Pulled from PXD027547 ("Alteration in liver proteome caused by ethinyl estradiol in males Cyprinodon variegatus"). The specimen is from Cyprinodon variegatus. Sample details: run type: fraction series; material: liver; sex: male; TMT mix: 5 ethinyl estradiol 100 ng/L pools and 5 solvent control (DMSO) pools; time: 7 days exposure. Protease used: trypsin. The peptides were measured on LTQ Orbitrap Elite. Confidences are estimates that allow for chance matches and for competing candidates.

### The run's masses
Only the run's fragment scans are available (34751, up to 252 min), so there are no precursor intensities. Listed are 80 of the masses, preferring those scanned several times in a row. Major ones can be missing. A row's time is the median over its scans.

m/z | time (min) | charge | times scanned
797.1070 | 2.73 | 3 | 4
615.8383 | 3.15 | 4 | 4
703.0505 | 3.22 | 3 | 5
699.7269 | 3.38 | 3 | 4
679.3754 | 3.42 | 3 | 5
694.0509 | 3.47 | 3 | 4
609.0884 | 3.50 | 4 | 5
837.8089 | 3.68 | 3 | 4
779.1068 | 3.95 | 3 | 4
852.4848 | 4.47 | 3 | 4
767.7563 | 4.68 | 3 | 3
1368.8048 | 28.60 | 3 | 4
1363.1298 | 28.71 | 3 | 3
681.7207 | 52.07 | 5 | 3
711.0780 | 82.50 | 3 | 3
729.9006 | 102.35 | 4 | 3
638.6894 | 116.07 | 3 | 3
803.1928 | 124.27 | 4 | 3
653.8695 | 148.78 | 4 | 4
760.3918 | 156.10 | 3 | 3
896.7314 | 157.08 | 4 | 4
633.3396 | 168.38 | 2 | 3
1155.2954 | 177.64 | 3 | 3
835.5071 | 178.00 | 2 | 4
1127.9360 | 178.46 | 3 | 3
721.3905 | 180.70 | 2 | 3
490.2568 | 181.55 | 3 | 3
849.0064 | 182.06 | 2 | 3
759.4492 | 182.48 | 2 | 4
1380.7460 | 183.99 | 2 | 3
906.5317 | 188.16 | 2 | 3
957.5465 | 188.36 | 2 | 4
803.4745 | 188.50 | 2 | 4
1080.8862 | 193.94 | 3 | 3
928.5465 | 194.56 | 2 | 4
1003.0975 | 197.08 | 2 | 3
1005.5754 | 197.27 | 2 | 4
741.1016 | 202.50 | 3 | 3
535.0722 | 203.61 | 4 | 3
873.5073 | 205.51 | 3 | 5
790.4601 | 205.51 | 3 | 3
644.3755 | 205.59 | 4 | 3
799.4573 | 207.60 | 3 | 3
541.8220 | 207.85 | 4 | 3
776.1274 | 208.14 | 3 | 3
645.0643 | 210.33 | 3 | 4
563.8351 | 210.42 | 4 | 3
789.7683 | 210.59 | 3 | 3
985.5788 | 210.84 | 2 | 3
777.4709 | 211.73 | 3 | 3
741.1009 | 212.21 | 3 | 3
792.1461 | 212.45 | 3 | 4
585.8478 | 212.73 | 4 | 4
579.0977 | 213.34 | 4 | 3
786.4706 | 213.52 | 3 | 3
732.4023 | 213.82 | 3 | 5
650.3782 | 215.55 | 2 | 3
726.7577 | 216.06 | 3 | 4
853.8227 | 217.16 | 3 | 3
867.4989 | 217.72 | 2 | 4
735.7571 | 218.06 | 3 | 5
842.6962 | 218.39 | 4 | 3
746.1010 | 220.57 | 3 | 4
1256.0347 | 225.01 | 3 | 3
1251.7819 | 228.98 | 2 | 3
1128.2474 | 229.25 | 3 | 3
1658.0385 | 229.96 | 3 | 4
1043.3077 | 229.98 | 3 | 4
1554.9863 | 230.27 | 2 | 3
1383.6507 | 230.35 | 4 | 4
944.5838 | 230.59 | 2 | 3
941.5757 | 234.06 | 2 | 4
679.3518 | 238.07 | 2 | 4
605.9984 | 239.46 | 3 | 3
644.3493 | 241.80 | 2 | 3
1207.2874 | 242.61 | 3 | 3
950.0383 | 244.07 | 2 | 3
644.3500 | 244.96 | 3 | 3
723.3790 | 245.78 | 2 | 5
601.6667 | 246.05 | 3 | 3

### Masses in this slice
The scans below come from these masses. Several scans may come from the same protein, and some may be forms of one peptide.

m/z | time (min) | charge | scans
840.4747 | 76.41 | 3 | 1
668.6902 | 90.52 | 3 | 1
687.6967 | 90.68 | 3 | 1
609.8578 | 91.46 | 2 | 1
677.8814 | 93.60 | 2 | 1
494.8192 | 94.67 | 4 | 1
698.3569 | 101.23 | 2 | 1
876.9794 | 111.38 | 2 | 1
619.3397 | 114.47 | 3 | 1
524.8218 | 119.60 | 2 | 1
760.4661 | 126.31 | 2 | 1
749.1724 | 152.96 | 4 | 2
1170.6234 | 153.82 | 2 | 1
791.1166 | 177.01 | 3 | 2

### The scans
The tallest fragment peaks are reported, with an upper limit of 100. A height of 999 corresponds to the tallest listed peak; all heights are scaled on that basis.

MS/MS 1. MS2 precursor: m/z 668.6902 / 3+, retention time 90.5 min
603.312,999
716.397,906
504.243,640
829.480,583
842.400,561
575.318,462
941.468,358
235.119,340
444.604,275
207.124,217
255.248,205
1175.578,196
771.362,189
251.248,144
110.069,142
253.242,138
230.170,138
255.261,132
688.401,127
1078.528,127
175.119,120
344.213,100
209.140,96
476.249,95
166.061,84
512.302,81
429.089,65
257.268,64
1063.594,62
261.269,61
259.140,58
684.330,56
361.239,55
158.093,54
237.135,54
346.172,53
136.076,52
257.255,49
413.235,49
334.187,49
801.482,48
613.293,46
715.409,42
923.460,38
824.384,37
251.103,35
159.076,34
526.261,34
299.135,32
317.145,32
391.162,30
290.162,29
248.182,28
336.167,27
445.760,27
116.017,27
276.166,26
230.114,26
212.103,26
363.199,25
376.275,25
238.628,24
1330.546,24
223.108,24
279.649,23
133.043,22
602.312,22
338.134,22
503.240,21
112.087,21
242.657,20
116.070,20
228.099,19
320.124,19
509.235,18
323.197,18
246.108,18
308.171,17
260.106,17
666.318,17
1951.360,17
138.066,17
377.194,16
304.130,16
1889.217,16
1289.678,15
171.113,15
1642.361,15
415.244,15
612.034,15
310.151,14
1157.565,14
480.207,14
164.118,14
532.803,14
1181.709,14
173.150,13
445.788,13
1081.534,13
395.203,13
Marked peaks: 175.119 is y1 +R, 276.166 is y2 +T, 363.199 is y3 +S, 526.261 is y4 +Y, 613.293 is y5 +S, 684.330 is y6 +A, 771.362 is y7 +S, 842.400 is y8 +A, 941.468 is y9 +V, 1078.528 is y10 +H, 1175.578 is y11 +P, 344.213 is b1 +(+229.16)-N, 504.243 is b2 +C(+57.02), 603.312 is b3 +V, 716.397 is b4 +I, 829.480 is b5 +L, 1063.594 is b7 +PH, 158.093 is y1-NH3, 259.140 is y2-NH3, 346.172 is y3-NH3, 509.235 is y4-NH3, 666.318 is y6-H2O, 824.384 is y8-H2O, 923.460 is y9-H2O, 1157.565 is y11-H2O, 476.249 is a2, 575.318 is a3, 688.401 is a4, 801.482 is a5, 159.076 is AS internal, 171.113 is VA internal, 207.124 is PH-CO internal, 209.140 is HV-CO internal, 212.103 is ASA-H2O internal, 223.108 is SY-CO internal, 228.099 is SAS-H2O internal, 230.114 is ASA internal, 235.119 is PH internal, 237.135 is HV internal, 246.108 is SAS internal, 251.103 is SY internal, 260.106 is C(+57.02)V internal, 308.171 is HVA internal, 317.145 is ASAS internal, 320.124 is SYS-H2O internal, 334.187 is PHV internal, 338.134 is SYS internal, 395.203 is HVAS internal, 110.069 is Imm-H, 112.087 is Imm-R-NH3, 133.043 is Imm-C(cam), 136.076 is Imm-Y, 230.170 is intact tag
Leading candidate: (+229.16)-NC(+57.02)VILPHVASASYSTR, 99%

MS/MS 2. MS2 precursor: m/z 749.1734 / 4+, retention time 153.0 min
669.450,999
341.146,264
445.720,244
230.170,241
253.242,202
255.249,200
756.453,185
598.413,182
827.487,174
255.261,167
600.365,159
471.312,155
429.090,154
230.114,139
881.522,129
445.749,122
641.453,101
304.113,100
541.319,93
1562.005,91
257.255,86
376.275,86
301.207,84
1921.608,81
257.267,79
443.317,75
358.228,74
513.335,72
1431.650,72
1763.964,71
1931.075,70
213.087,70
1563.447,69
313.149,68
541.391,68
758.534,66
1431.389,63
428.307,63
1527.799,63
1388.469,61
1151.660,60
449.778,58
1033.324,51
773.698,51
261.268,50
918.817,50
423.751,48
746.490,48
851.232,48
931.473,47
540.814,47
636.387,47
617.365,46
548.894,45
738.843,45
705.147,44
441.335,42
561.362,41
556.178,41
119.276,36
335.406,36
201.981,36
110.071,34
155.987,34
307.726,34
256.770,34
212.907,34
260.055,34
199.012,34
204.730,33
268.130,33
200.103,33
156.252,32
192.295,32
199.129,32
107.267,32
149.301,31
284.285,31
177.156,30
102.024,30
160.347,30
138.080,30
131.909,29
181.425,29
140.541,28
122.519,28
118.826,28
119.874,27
Marked peaks: 376.275 is y1 +K(+229.16), 513.335 is y2 +H, 600.365 is y3 +S, 756.453 is y5 +GV, 827.487 is y6 +A, 428.307 is b2 +(+229.16)-VV, 541.391 is b3 +L, 598.413 is b4 +G, 669.450 is b5 +A, 881.522 is b7 +PD, 1151.660 is b10 +QAA, 641.453 is a5, 304.113 is SDT internal, 341.146 is PDQ internal, 110.071 is Imm-H, 230.170 is intact tag
Leading candidate: (+229.16)-VVLGAPDQAALSGLSDTLTQAGVSHK(+229.16), 90%

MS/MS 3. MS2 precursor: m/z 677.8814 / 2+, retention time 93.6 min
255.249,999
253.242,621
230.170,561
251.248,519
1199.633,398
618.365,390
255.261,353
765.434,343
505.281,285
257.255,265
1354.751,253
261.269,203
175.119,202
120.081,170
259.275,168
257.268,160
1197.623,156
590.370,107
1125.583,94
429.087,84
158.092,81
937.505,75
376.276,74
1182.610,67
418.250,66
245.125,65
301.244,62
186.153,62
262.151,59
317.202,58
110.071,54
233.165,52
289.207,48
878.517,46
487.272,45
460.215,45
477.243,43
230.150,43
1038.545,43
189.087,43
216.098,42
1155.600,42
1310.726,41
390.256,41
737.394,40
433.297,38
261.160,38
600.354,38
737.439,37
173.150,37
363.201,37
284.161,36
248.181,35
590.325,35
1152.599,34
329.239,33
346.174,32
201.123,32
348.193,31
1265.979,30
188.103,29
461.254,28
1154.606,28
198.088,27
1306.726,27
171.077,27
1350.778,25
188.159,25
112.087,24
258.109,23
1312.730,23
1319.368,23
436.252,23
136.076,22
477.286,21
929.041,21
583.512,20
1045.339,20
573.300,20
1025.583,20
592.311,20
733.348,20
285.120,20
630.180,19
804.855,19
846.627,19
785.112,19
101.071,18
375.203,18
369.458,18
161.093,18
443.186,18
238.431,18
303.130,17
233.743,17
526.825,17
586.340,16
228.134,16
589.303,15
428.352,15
Marked peaks: 175.119 is y1 +R, 262.151 is y2 +S, 363.201 is y3 +T, 477.243 is y4 +N, 590.325 is y5 +I, 737.394 is y6 +F, 937.505 is y8 +SI, 317.202 is b1 +(+229.16)-S, 418.250 is b2 +T, 505.281 is b3 +S, 618.365 is b4 +I, 765.434 is b5 +F, 878.517 is b6 +I, 158.092 is y1-NH3, 245.125 is y2-NH3, 346.174 is y3-NH3, 460.215 is y4-NH3, 573.300 is y5-NH3, 487.272 is b3-H2O, 600.354 is b4-H2O, 289.207 is a1, 390.256 is a2, 477.286 is a3, 590.370 is a4, 737.439 is a5, 1354.751 is precursor, 285.120 is NTS-H2O internal, 303.130 is NTS internal, 348.193 is SIF internal, 375.203 is FIN internal, 112.087 is Imm-R-NH3, 120.081 is Imm-F, 230.170 is intact tag
Leading candidate: (+229.16)-STSIFINTSR, 99%

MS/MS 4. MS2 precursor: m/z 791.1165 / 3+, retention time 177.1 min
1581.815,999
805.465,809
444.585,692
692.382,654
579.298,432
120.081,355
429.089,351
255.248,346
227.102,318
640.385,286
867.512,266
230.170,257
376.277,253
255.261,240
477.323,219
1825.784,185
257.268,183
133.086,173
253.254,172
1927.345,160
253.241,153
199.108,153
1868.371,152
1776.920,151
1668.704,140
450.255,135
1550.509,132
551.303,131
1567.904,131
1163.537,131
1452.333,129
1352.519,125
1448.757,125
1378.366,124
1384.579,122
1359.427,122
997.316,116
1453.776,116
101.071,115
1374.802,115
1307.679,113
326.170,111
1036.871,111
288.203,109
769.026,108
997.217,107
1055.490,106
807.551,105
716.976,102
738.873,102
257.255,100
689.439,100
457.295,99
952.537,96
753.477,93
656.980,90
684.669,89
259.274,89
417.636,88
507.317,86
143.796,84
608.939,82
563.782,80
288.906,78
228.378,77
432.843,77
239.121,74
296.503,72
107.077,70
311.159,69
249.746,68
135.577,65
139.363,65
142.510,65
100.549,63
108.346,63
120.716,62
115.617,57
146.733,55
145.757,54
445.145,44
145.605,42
Marked peaks: 376.277 is y1 +K(+229.16), 477.323 is y2 +T, 640.385 is y3 +Y, 753.477 is y4 +I, 867.512 is y5 +N, 450.255 is b2 +(+229.16)-GY, 579.298 is b3 +E, 692.382 is b4 +L, 805.465 is b5 +L, 952.537 is b6 +F, 551.303 is a3, 326.170 is PEV internal, 101.071 is Imm-Q, 120.081 is Imm-F, 230.170 is intact tag
Leading candidate: (+229.16)-GYELLFQPEVVNIYTK(+229.16), 99%

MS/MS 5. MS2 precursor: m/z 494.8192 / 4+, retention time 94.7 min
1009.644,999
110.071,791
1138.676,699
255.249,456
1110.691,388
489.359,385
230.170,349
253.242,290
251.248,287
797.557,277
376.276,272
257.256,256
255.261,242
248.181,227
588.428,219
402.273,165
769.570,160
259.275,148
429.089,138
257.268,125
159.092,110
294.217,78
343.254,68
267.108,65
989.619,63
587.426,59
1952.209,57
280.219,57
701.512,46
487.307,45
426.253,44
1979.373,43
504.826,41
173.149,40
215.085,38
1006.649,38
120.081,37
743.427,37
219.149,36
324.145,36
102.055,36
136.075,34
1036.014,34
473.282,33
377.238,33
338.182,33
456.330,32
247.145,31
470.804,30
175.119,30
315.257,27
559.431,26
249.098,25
Marked peaks: 376.276 is y1 +K(+229.16), 489.359 is y2 +L, 588.428 is y3 +V, 701.512 is y4 +L, 587.426 is b1 +(+229.16)-K(+229.16), 294.217 is b1^2+, 797.557 is b3 +PI, 1009.644 is b5 +PD, 1138.676 is b6 +E, 559.431 is a1, 769.570 is a3, 1110.691 is a6, 249.098 is EH-H2O internal, 267.108 is EH internal, 102.055 is Imm-E, 110.071 is Imm-H, 230.170 is intact tag
Leading candidate: (+229.16)-K(+229.16)PIPDEHLVLK(+229.16), 99%

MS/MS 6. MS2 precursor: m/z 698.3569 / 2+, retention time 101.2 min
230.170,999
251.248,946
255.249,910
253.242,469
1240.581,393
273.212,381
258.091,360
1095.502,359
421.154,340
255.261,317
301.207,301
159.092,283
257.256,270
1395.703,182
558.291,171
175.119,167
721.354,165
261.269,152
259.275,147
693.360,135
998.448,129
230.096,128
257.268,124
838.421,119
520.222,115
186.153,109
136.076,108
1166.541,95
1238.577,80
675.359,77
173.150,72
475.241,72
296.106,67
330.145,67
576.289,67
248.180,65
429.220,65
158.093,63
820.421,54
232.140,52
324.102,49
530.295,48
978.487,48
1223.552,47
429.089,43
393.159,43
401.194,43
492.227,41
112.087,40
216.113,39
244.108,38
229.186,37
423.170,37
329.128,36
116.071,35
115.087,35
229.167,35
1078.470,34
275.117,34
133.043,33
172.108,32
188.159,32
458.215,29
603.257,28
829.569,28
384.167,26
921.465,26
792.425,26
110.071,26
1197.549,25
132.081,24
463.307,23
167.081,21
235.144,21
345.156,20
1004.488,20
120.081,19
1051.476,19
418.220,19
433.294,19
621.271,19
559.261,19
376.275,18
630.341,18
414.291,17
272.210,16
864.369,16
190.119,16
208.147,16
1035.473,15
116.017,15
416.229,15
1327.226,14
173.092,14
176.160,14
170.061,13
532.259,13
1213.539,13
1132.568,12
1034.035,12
Marked peaks: 175.119 is y1 +R, 232.140 is y2 +G, 418.220 is y3 +W, 475.241 is y4 +G, 576.289 is y5 +T, 675.359 is y6 +V, 838.421 is y7 +Y, 998.448 is y8 +C(+57.02), 1095.502 is y9 +P, 301.207 is b1 +(+229.16)-A, 558.291 is b3 +PC(+57.02), 721.354 is b4 +Y, 820.421 is b5 +V, 921.465 is b6 +T, 978.487 is b7 +G, 158.093 is y1-NH3, 401.194 is y3-NH3, 458.215 is y4-NH3, 559.261 is y5-NH3, 1078.470 is y9-NH3, 273.212 is a1, 530.295 is a3, 693.360 is a4, 792.425 is a5, 1395.703 is precursor, 345.156 is TGW internal, 421.154 is PC(+57.02)Y internal, 423.170 is C(+57.02)YV internal, 520.222 is PC(+57.02)YV internal, 621.271 is PC(+57.02)YVT internal, 112.087 is Imm-R-NH3, 133.043 is Imm-C(cam), 136.076 is Imm-Y, 159.092 is Imm-W, 230.170 is intact tag
Leading candidate: (+229.16)-APC(+57.02)YVTGWGR, 99%

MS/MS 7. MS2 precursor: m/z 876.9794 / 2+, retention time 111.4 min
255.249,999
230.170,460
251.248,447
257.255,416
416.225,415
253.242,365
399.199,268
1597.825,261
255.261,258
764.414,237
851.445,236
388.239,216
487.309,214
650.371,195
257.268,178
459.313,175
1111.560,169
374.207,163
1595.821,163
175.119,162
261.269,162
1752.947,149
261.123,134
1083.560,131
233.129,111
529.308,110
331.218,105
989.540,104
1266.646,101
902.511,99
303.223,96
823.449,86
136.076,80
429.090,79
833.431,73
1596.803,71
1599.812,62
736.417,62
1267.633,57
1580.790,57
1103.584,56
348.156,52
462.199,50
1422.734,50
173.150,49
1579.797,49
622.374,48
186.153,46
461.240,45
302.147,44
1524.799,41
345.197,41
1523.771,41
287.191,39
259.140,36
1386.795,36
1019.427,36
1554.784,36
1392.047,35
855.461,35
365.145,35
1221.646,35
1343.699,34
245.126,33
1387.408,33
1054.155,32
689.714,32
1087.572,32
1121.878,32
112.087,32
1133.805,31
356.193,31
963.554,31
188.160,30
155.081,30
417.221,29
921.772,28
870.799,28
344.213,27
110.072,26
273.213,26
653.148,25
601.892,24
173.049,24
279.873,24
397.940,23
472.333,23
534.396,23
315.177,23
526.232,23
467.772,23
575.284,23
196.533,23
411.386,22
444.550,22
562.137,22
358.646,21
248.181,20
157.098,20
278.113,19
Marked peaks: 175.119 is y1 +R, 416.225 is y4 +PGS, 529.308 is y5 +I, 902.511 is y8 +PYI, 989.540 is y9 +S, 1103.584 is y10 +N, 1266.646 is y11 +Y, 1422.734 is y13 +GV, 331.218 is b1 +(+229.16)-T, 388.239 is b2 +G, 487.309 is b3 +V, 650.371 is b4 +Y, 764.414 is b5 +N, 851.445 is b6 +S, 1111.560 is b8 +PY, 245.126 is y2-NH3, 302.147 is y3-NH3, 399.199 is y4-NH3, 833.431 is b6-H2O, 303.223 is a1, 459.313 is a3, 622.374 is a4, 736.417 is a5, 823.449 is a6, 1083.560 is a8, 1752.947 is precursor, 348.156 is SPY internal, 365.145 is YNS internal, 374.207 is PYI internal, 461.240 is SPYI internal, 462.199 is YNSP internal, 112.087 is Imm-R-NH3, 136.076 is Imm-Y, 230.170 is intact tag
Leading candidate: (+229.16)-TGVYNSPYIIPGSR, 99%

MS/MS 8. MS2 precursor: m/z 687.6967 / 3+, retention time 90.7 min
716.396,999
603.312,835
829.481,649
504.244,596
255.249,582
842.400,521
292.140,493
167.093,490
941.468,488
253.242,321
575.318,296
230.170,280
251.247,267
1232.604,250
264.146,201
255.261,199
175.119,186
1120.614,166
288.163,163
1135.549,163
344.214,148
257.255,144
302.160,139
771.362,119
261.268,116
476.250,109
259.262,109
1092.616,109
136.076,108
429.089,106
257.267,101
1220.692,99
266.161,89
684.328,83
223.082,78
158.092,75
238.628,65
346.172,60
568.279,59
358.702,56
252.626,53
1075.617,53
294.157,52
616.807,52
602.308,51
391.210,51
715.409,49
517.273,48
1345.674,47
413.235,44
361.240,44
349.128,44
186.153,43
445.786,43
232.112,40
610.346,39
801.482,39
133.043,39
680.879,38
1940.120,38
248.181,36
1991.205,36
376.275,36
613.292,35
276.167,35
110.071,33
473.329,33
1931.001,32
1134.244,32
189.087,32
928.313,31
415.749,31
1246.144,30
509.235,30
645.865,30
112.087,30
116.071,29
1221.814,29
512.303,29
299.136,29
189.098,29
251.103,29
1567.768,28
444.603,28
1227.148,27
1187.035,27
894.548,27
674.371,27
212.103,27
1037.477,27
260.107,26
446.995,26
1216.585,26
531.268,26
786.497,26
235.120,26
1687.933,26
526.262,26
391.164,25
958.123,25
Against scan 1, the neutral mass is about 57.02 Da heavier. The peaks in common include scan 1's y1, y2, y4, y5, y6, y7, y8 and y9. Shifted by that mass: that scan's b7 to 1120.614, y10 to 1135.549, y11 to 1232.604.
Marked peaks: 175.119 is y1 +R, 276.167 is y2 +T, 526.262 is y4 +YS, 613.292 is y5 +S, 684.328 is y6 +A, 771.362 is y7 +S, 842.400 is y8 +A, 941.468 is y9 +V, 1135.549 is y10 +H(+57.02), 568.279 is y10^2+, 1232.604 is y11 +P, 616.807 is y11^2+, 1345.674 is y12 +L, 344.214 is b1 +(+229.16)-N, 504.244 is b2 +C(+57.02), 603.312 is b3 +V, 716.396 is b4 +I, 829.481 is b5 +L, 1120.614 is b7 +PH(+57.02), 610.346 is b8^2+ +V, 645.865 is b9^2+ +A, 158.092 is y1-NH3, 346.172 is y3-NH3, 509.235 is y4-NH3, 476.250 is a2, 575.318 is a3, 801.482 is a5, 1092.616 is a7, 189.087 is ST internal, 232.112 is C(+57.02)V-CO internal, 251.103 is SY internal, 260.107 is C(+57.02)V internal, 264.146 is PH(+57.02)-CO internal, 266.161 is H(+57.02)V-CO internal, 292.140 is PH(+57.02) internal, 294.157 is H(+57.02)V internal, 391.210 is PH(+57.02)V internal, 110.071 is Imm-H, 112.087 is Imm-R-NH3, 133.043 is Imm-C(cam), 136.076 is Imm-Y, 230.170 is intact tag
Leading candidate: (+229.16)-NC(+57.02)VILPH(+57.02)VASASYSTR, 90%

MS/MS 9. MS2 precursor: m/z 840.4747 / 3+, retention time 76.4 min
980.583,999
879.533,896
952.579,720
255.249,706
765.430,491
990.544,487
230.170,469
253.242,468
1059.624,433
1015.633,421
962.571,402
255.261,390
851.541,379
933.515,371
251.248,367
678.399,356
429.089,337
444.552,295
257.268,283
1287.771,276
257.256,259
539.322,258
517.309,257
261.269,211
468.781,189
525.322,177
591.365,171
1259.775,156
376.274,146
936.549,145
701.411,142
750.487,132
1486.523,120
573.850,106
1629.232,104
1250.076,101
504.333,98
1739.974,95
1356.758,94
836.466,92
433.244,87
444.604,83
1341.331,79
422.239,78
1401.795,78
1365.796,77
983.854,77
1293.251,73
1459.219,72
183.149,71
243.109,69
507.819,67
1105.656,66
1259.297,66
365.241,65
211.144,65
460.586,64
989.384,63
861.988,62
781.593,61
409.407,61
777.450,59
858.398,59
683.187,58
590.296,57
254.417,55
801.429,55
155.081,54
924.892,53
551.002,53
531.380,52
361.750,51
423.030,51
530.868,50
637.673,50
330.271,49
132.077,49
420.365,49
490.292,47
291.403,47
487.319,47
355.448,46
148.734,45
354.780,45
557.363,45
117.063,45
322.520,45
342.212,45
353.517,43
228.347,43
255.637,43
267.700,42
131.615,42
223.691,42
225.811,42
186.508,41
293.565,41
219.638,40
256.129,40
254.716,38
Marked peaks: 376.274 is y1 +K(+229.16), 504.333 is y2 +Q, 591.365 is y3 +S, 678.399 is y4 +S, 765.430 is y5 +S, 836.466 is y6 +A, 933.515 is y7 +P, 990.544 is y8 +G, 750.487 is b2 +(+229.16)-YK(+229.16), 879.533 is b3 +E, 980.583 is b4 +T, 539.322 is b5^2+ +P, 1287.771 is b7 +PI, 1401.795 is b8 +N, 701.411 is b8^2+, 962.571 is b4-H2O, 1059.624 is b5-H2O, 365.241 is a1, 851.541 is a3, 1259.775 is a7, 256.129 is PAS internal, 422.239 is PPIN internal, 230.170 is intact tag
Leading candidate: (+229.16)-YK(+229.16)ETPPINQGPASSSQK(+229.16), 99%

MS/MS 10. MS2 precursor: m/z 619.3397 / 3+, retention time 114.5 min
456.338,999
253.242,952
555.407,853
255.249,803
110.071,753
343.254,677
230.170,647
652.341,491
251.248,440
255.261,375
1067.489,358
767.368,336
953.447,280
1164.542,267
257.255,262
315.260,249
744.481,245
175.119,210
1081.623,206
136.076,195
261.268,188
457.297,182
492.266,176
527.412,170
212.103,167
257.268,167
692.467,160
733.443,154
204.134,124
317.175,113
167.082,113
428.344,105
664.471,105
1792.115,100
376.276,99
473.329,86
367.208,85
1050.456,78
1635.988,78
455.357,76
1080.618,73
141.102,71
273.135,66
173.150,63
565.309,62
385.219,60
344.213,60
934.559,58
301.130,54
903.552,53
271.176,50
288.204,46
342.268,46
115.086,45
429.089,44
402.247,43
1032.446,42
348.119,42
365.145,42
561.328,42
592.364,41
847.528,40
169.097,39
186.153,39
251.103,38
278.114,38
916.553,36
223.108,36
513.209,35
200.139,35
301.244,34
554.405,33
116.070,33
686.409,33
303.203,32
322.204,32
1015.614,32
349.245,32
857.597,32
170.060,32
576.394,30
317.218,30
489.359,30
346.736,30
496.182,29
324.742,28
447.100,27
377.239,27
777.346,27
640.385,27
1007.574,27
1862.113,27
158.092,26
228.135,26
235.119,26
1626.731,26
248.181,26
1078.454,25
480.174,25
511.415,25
Marked peaks: 175.119 is y1 +R, 288.204 is y2 +I, 402.247 is y3 +N, 565.309 is y4 +Y, 652.341 is y5 +S, 767.368 is y6 +D, 953.447 is y7 +W, 1067.489 is y8 +N, 1164.542 is y9 +P, 343.254 is b1 +(+229.16)-I, 456.338 is b2 +I, 555.407 is b3 +V, 692.467 is b4 +H, 346.736 is b4^2+, 158.092 is y1-NH3, 271.176 is y2-NH3, 385.219 is y3-NH3, 1050.456 is y8-NH3, 315.260 is a1, 428.344 is a2, 527.412 is a3, 664.471 is a4, 200.139 is NI-CO internal, 212.103 is PN internal, 223.108 is SY-CO internal, 228.135 is NI internal, 235.119 is HP internal, 251.103 is SY internal, 273.135 is NW-CO internal, 278.114 is YN internal, 301.130 is NW internal, 365.145 is SYN internal, 480.174 is DSYN internal, 513.209 is PNWD internal, 110.071 is Imm-H, 136.076 is Imm-Y, 230.170 is intact tag
Leading candidate: (+229.16)-IIVHPNWDSYNIR, 99%

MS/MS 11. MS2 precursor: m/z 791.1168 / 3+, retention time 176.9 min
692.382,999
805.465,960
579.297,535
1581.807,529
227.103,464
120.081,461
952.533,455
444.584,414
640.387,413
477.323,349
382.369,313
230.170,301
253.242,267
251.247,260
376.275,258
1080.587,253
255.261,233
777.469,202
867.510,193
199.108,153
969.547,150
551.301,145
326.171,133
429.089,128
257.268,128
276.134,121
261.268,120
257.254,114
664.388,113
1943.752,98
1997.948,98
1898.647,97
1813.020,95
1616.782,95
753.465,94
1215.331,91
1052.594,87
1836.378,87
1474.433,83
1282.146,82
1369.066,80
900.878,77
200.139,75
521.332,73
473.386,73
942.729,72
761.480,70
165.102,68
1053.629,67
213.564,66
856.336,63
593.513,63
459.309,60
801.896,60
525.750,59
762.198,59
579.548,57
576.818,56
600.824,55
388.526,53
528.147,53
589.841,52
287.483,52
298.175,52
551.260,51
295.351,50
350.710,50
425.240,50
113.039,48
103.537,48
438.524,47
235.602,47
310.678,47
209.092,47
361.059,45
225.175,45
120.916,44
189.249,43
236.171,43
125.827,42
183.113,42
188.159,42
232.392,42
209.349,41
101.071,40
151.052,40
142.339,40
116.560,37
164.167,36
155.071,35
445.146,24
The same precursor as scan 4 and at about the same time. Recurring here: scan 4's b4, b5, b6, y1, y2, y3, y4 and y5.
Marked peaks: 376.275 is y1 +K(+229.16), 477.323 is y2 +T, 640.387 is y3 +Y, 753.465 is y4 +I, 867.510 is y5 +N, 579.297 is b3 +(+229.16)-GYE, 692.382 is b4 +L, 805.465 is b5 +L, 952.533 is b6 +F, 1080.587 is b7 +Q, 459.309 is y2-H2O, 551.301 is a3, 664.388 is a4, 777.469 is a5, 1052.594 is a7, 199.108 is PE-CO internal, 209.092 is PE-H2O internal, 227.103 is PE internal, 276.134 is FQ internal, 326.171 is PEV internal, 425.240 is PEVV internal, 101.071 is Imm-Q, 120.081 is Imm-F, 230.170 is intact tag
Leading candidate: (+229.16)-GYELLFQPEVVNIYTK(+229.16), 99%

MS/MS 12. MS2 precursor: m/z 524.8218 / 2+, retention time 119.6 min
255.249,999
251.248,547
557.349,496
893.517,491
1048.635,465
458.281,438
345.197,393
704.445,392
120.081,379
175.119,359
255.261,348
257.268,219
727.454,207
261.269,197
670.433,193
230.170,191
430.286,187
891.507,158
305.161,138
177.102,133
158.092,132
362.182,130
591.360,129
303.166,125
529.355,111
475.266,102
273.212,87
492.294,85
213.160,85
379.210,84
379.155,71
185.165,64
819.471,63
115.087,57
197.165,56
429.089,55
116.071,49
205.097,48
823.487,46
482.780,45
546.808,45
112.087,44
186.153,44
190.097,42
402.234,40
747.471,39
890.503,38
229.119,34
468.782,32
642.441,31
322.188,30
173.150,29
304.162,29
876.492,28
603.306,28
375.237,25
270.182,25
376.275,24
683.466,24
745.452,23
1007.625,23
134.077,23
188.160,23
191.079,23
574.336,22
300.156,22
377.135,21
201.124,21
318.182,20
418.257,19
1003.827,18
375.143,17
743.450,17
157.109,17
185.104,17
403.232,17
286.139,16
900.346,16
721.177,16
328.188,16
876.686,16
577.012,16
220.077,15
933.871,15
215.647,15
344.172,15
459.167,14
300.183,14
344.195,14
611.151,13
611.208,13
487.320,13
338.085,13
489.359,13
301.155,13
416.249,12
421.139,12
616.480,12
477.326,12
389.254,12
Marked peaks: 175.119 is y1 +R, 322.188 is y2 +F, 379.210 is y3 +G, 492.294 is y4 +L, 591.360 is y5 +V, 704.445 is y6 +I, 345.197 is b1 +(+229.16)-D, 458.281 is b2 +I, 557.349 is b3 +V, 670.433 is b4 +L, 727.454 is b5 +G, 157.109 is y1-H2O, 158.092 is y1-NH3, 305.161 is y2-NH3, 362.182 is y3-NH3, 475.266 is y4-NH3, 574.336 is y5-NH3, 430.286 is a2, 529.355 is a3, 642.441 is a4, 1048.635 is precursor, 177.102 is GF-CO internal, 185.165 is IV-CO internal, 205.097 is GF internal, 213.160 is IV internal, 270.182 is VLG internal, 318.182 is LGF internal, 112.087 is Imm-R-NH3, 120.081 is Imm-F, 230.170 is intact tag
Leading candidate: (+229.16)-DIVLGFR, 50%; (+229.16)-DLVIGFR, 50%
These differ only by I and L, which have the same mass.

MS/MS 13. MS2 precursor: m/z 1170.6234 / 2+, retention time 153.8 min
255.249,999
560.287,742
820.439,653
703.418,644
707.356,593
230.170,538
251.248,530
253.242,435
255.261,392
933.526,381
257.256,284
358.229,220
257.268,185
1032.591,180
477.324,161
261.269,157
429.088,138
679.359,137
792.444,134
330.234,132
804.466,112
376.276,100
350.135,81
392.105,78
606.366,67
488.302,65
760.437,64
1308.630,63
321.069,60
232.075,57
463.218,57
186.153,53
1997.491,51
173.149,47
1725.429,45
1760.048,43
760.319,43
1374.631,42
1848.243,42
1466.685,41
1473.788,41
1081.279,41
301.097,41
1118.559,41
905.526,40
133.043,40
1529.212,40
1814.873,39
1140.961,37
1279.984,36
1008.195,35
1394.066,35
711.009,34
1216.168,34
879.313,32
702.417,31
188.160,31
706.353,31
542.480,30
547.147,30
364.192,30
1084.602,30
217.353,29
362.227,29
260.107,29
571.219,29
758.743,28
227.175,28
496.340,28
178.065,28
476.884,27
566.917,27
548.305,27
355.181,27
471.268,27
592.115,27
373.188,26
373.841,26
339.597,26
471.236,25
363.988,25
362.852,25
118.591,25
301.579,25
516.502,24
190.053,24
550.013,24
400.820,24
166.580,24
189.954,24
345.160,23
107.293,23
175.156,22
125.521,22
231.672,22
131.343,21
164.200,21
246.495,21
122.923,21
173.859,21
Marked peaks: 376.276 is y1 +K(+229.16), 477.324 is y2 +T, 606.366 is y3 +E, 703.418 is y4 +P, 804.466 is y5 +T, 358.229 is b1 +(+229.16)-Q, 560.287 is b3 +SD, 707.356 is b4 +F, 820.439 is b5 +L, 933.526 is b6 +L, 1032.591 is b7 +V, 330.234 is a1, 679.359 is a4, 792.444 is a5, 905.526 is a6, 345.160 is C(+57.02)AL internal, 350.135 is SDF internal, 373.188 is LVC(+57.02) internal, 392.105 is C(+57.02)C(+57.02)A internal, 463.218 is SDFL internal, 133.043 is Imm-C(cam), 230.170 is intact tag
Leading candidate: (+229.16)-QSDFLLVC(+57.02)C(+57.02)ALTPETK(+229.16), 99%

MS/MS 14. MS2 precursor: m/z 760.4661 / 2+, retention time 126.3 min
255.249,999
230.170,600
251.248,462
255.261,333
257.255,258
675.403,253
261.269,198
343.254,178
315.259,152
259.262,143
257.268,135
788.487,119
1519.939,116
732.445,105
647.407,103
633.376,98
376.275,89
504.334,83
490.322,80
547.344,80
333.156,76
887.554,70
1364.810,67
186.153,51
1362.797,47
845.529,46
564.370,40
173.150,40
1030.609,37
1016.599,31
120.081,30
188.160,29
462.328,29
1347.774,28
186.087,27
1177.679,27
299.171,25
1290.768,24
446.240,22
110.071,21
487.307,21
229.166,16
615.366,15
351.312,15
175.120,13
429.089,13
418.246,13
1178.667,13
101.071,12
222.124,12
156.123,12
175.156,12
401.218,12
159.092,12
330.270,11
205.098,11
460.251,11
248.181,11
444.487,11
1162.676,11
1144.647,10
Marked peaks: 376.275 is y1 +K(+229.16), 504.334 is y2 +Q, 633.376 is y3 +E, 732.445 is y4 +V, 845.529 is y5 +I, 1030.609 is y7 +GQ, 1177.679 is y8 +F, 343.254 is b1 +(+229.16)-L, 490.322 is b2 +F, 547.344 is b3 +G, 675.403 is b4 +Q, 788.487 is b5 +I, 887.554 is b6 +V, 1016.599 is b7 +E, 1144.647 is b8 +Q, 615.366 is y3-H2O, 315.259 is a1, 462.328 is a2, 647.407 is a4, 299.171 is GQI internal, 333.156 is FGQ internal, 446.240 is FGQI internal, 101.071 is Imm-Q, 120.081 is Imm-F, 230.170 is intact tag
Leading candidate: (+229.16)-LFGQIVEQK(+229.16), 99%

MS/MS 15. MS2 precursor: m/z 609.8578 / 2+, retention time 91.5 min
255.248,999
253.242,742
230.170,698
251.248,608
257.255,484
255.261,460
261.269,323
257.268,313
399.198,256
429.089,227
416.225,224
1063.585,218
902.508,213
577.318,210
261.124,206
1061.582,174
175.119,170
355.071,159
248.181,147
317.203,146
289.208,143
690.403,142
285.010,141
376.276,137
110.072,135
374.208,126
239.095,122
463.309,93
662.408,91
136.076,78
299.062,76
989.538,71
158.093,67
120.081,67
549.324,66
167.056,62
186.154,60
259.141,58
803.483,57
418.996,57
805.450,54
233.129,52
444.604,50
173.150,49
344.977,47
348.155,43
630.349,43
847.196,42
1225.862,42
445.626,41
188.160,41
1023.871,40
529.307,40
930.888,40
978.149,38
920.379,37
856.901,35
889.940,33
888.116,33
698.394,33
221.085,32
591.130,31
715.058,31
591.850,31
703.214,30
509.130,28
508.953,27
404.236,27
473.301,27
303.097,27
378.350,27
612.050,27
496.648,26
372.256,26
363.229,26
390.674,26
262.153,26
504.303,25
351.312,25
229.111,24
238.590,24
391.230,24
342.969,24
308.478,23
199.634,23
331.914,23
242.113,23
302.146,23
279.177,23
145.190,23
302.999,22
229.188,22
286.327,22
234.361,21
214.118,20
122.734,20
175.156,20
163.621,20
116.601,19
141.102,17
Relative to scan 7, this peptide measures about 534.24 Da lighter. Shared peaks include scan 7's y1, y4, y5 and y8. Moved by the same mass: that scan's b6 to 317.203 (b1 here), b8 to 577.318 (b3 here).
Marked peaks: 175.119 is y1 +R, 262.153 is y2 +S, 416.225 is y4 +PG, 529.307 is y5 +I, 805.450 is y7 +YI, 902.508 is y8 +P, 317.203 is b1 +(+229.16)-S, 577.318 is b3 +PY, 690.403 is b4 +I, 803.483 is b5 +I, 158.093 is y1-NH3, 302.146 is y3-NH3, 399.198 is y4-NH3, 289.208 is a1, 549.324 is a3, 662.408 is a4, 136.076 is Imm-Y, 230.170 is intact tag
Leading candidate: (+229.16)-SPYIIPGSR, 99%

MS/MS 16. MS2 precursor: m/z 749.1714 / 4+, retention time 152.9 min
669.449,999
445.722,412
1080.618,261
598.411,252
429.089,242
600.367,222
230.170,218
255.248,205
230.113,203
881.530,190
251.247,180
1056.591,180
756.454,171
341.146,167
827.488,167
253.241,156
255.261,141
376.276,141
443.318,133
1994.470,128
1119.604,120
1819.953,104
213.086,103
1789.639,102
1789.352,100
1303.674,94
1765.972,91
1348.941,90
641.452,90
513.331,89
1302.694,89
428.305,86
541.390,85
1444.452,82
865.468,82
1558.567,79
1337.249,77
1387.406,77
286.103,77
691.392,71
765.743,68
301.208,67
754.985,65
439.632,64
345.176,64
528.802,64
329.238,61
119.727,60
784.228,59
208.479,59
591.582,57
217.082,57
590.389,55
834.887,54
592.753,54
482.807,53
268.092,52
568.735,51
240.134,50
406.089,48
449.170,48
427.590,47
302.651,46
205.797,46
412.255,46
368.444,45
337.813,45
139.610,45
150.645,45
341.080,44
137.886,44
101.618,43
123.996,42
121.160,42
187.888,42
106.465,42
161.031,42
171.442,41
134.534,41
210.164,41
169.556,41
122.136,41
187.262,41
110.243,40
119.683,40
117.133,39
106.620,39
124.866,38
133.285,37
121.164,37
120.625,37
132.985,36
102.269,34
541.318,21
Same precursor as scan 2 and at about the same time. The peaks in common include scan 2's b4, b5, b7, y1, y2, y3, y5 and y6.
Marked peaks: 376.276 is y1 +K(+229.16), 513.331 is y2 +H, 600.367 is y3 +S, 756.454 is y5 +GV, 827.488 is y6 +A, 1056.591 is y8 +TQ, 528.802 is y8^2+, 865.468 is y15^2+, 329.238 is b1 +(+229.16)-V, 428.305 is b2 +V, 541.390 is b3 +L, 598.411 is b4 +G, 669.449 is b5 +A, 881.530 is b7 +PD, 1080.618 is b9 +QA, 641.452 is a5, 341.146 is PDQ internal, 345.176 is SGLS internal, 230.170 is intact tag
Leading candidate: (+229.16)-VVLGAPDQAALSGLSDTLTQAGVSHK(+229.16), 99%

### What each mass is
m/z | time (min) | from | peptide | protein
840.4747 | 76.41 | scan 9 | (+229.16)-YK(+229.16)ETPPINQGPASSSQK(+229.16) | Catenin (cadherin-associated protein), delta 1 (A0A3Q2DMM1)
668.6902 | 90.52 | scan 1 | (+229.16)-NC(+57.02)VILPHVASASYSTR | Glyoxylate reductase/hydroxypyruvate reductase (A0A3Q2GP95)
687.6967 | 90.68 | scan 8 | (+229.16)-NC(+57.02)VILPH(+57.02)VASASYSTR | Glyoxylate reductase/hydroxypyruvate reductase (A0A3Q2GP95)
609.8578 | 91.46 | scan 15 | (+229.16)-SPYIIPGSR | D-amino-acid oxidase (A0A3Q2DJQ6)
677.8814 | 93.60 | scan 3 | (+229.16)-STSIFINTSR | Glyoxylate reductase/hydroxypyruvate reductase (A0A3Q2GP95)
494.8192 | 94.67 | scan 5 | (+229.16)-K(+229.16)PIPDEHLVLK(+229.16) | Protein transport protein Sec31A (A0A3Q2GPF0)
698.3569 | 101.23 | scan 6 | (+229.16)-APC(+57.02)YVTGWGR | pancreatic elastase II (A0A3Q2DT34)
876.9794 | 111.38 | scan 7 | (+229.16)-TGVYNSPYIIPGSR | D-amino-acid oxidase (A0A3Q2DJQ6)
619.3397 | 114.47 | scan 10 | (+229.16)-IIVHPNWDSYNIR | pancreatic elastase II (A0A3Q2DT34)
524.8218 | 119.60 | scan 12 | (+229.16)-DIVLGFR (I or L uncertain) | D-amino-acid oxidase (A0A3Q2DJQ6)
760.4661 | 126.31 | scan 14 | (+229.16)-LFGQIVEQK(+229.16) | D-amino-acid oxidase (A0A3Q2DJQ6)
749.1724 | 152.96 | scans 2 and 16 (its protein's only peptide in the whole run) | (+229.16)-VVLGAPDQAALSGLSDTLTQAGVSHK(+229.16) | peptidyl-tRNA hydrolase (A0A3Q2FYY8) (rests on one peptide)
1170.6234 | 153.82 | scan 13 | (+229.16)-QSDFLLVC(+57.02)C(+57.02)ALTPETK(+229.16) | Glyoxylate reductase/hydroxypyruvate reductase (A0A3Q2GP95)
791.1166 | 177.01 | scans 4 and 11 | (+229.16)-GYELLFQPEVVNIYTK(+229.16) | Catenin (cadherin-associated protein), delta 1 (A0A3Q2DMM1)

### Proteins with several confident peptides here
- Scans 1, 3, 8 and 13: 3 peptides of Glyoxylate reductase/hydroxypyruvate reductase (A0A3Q2GP95). These scans cover residues 238-253, 266-275 and 317-332 of its 358 residues.
- Scans 4, 9 and 11: 2 peptides of Catenin (cadherin-associated protein), delta 1 (A0A3Q2DMM1). These scans cover residues 591-607 and 646-661 of its 929 residues.
- Scans 6 and 10: 2 peptides of pancreatic elastase II (A0A3Q2DT34). These scans cover residues 103-115 and 149-158 of its 282 residues.
- Scans 7, 12, 14 and 15: 4 peptides of D-amino-acid oxidase (A0A3Q2DJQ6). These scans cover residues 109-115, 190-203 and 298-306 of its 314 residues.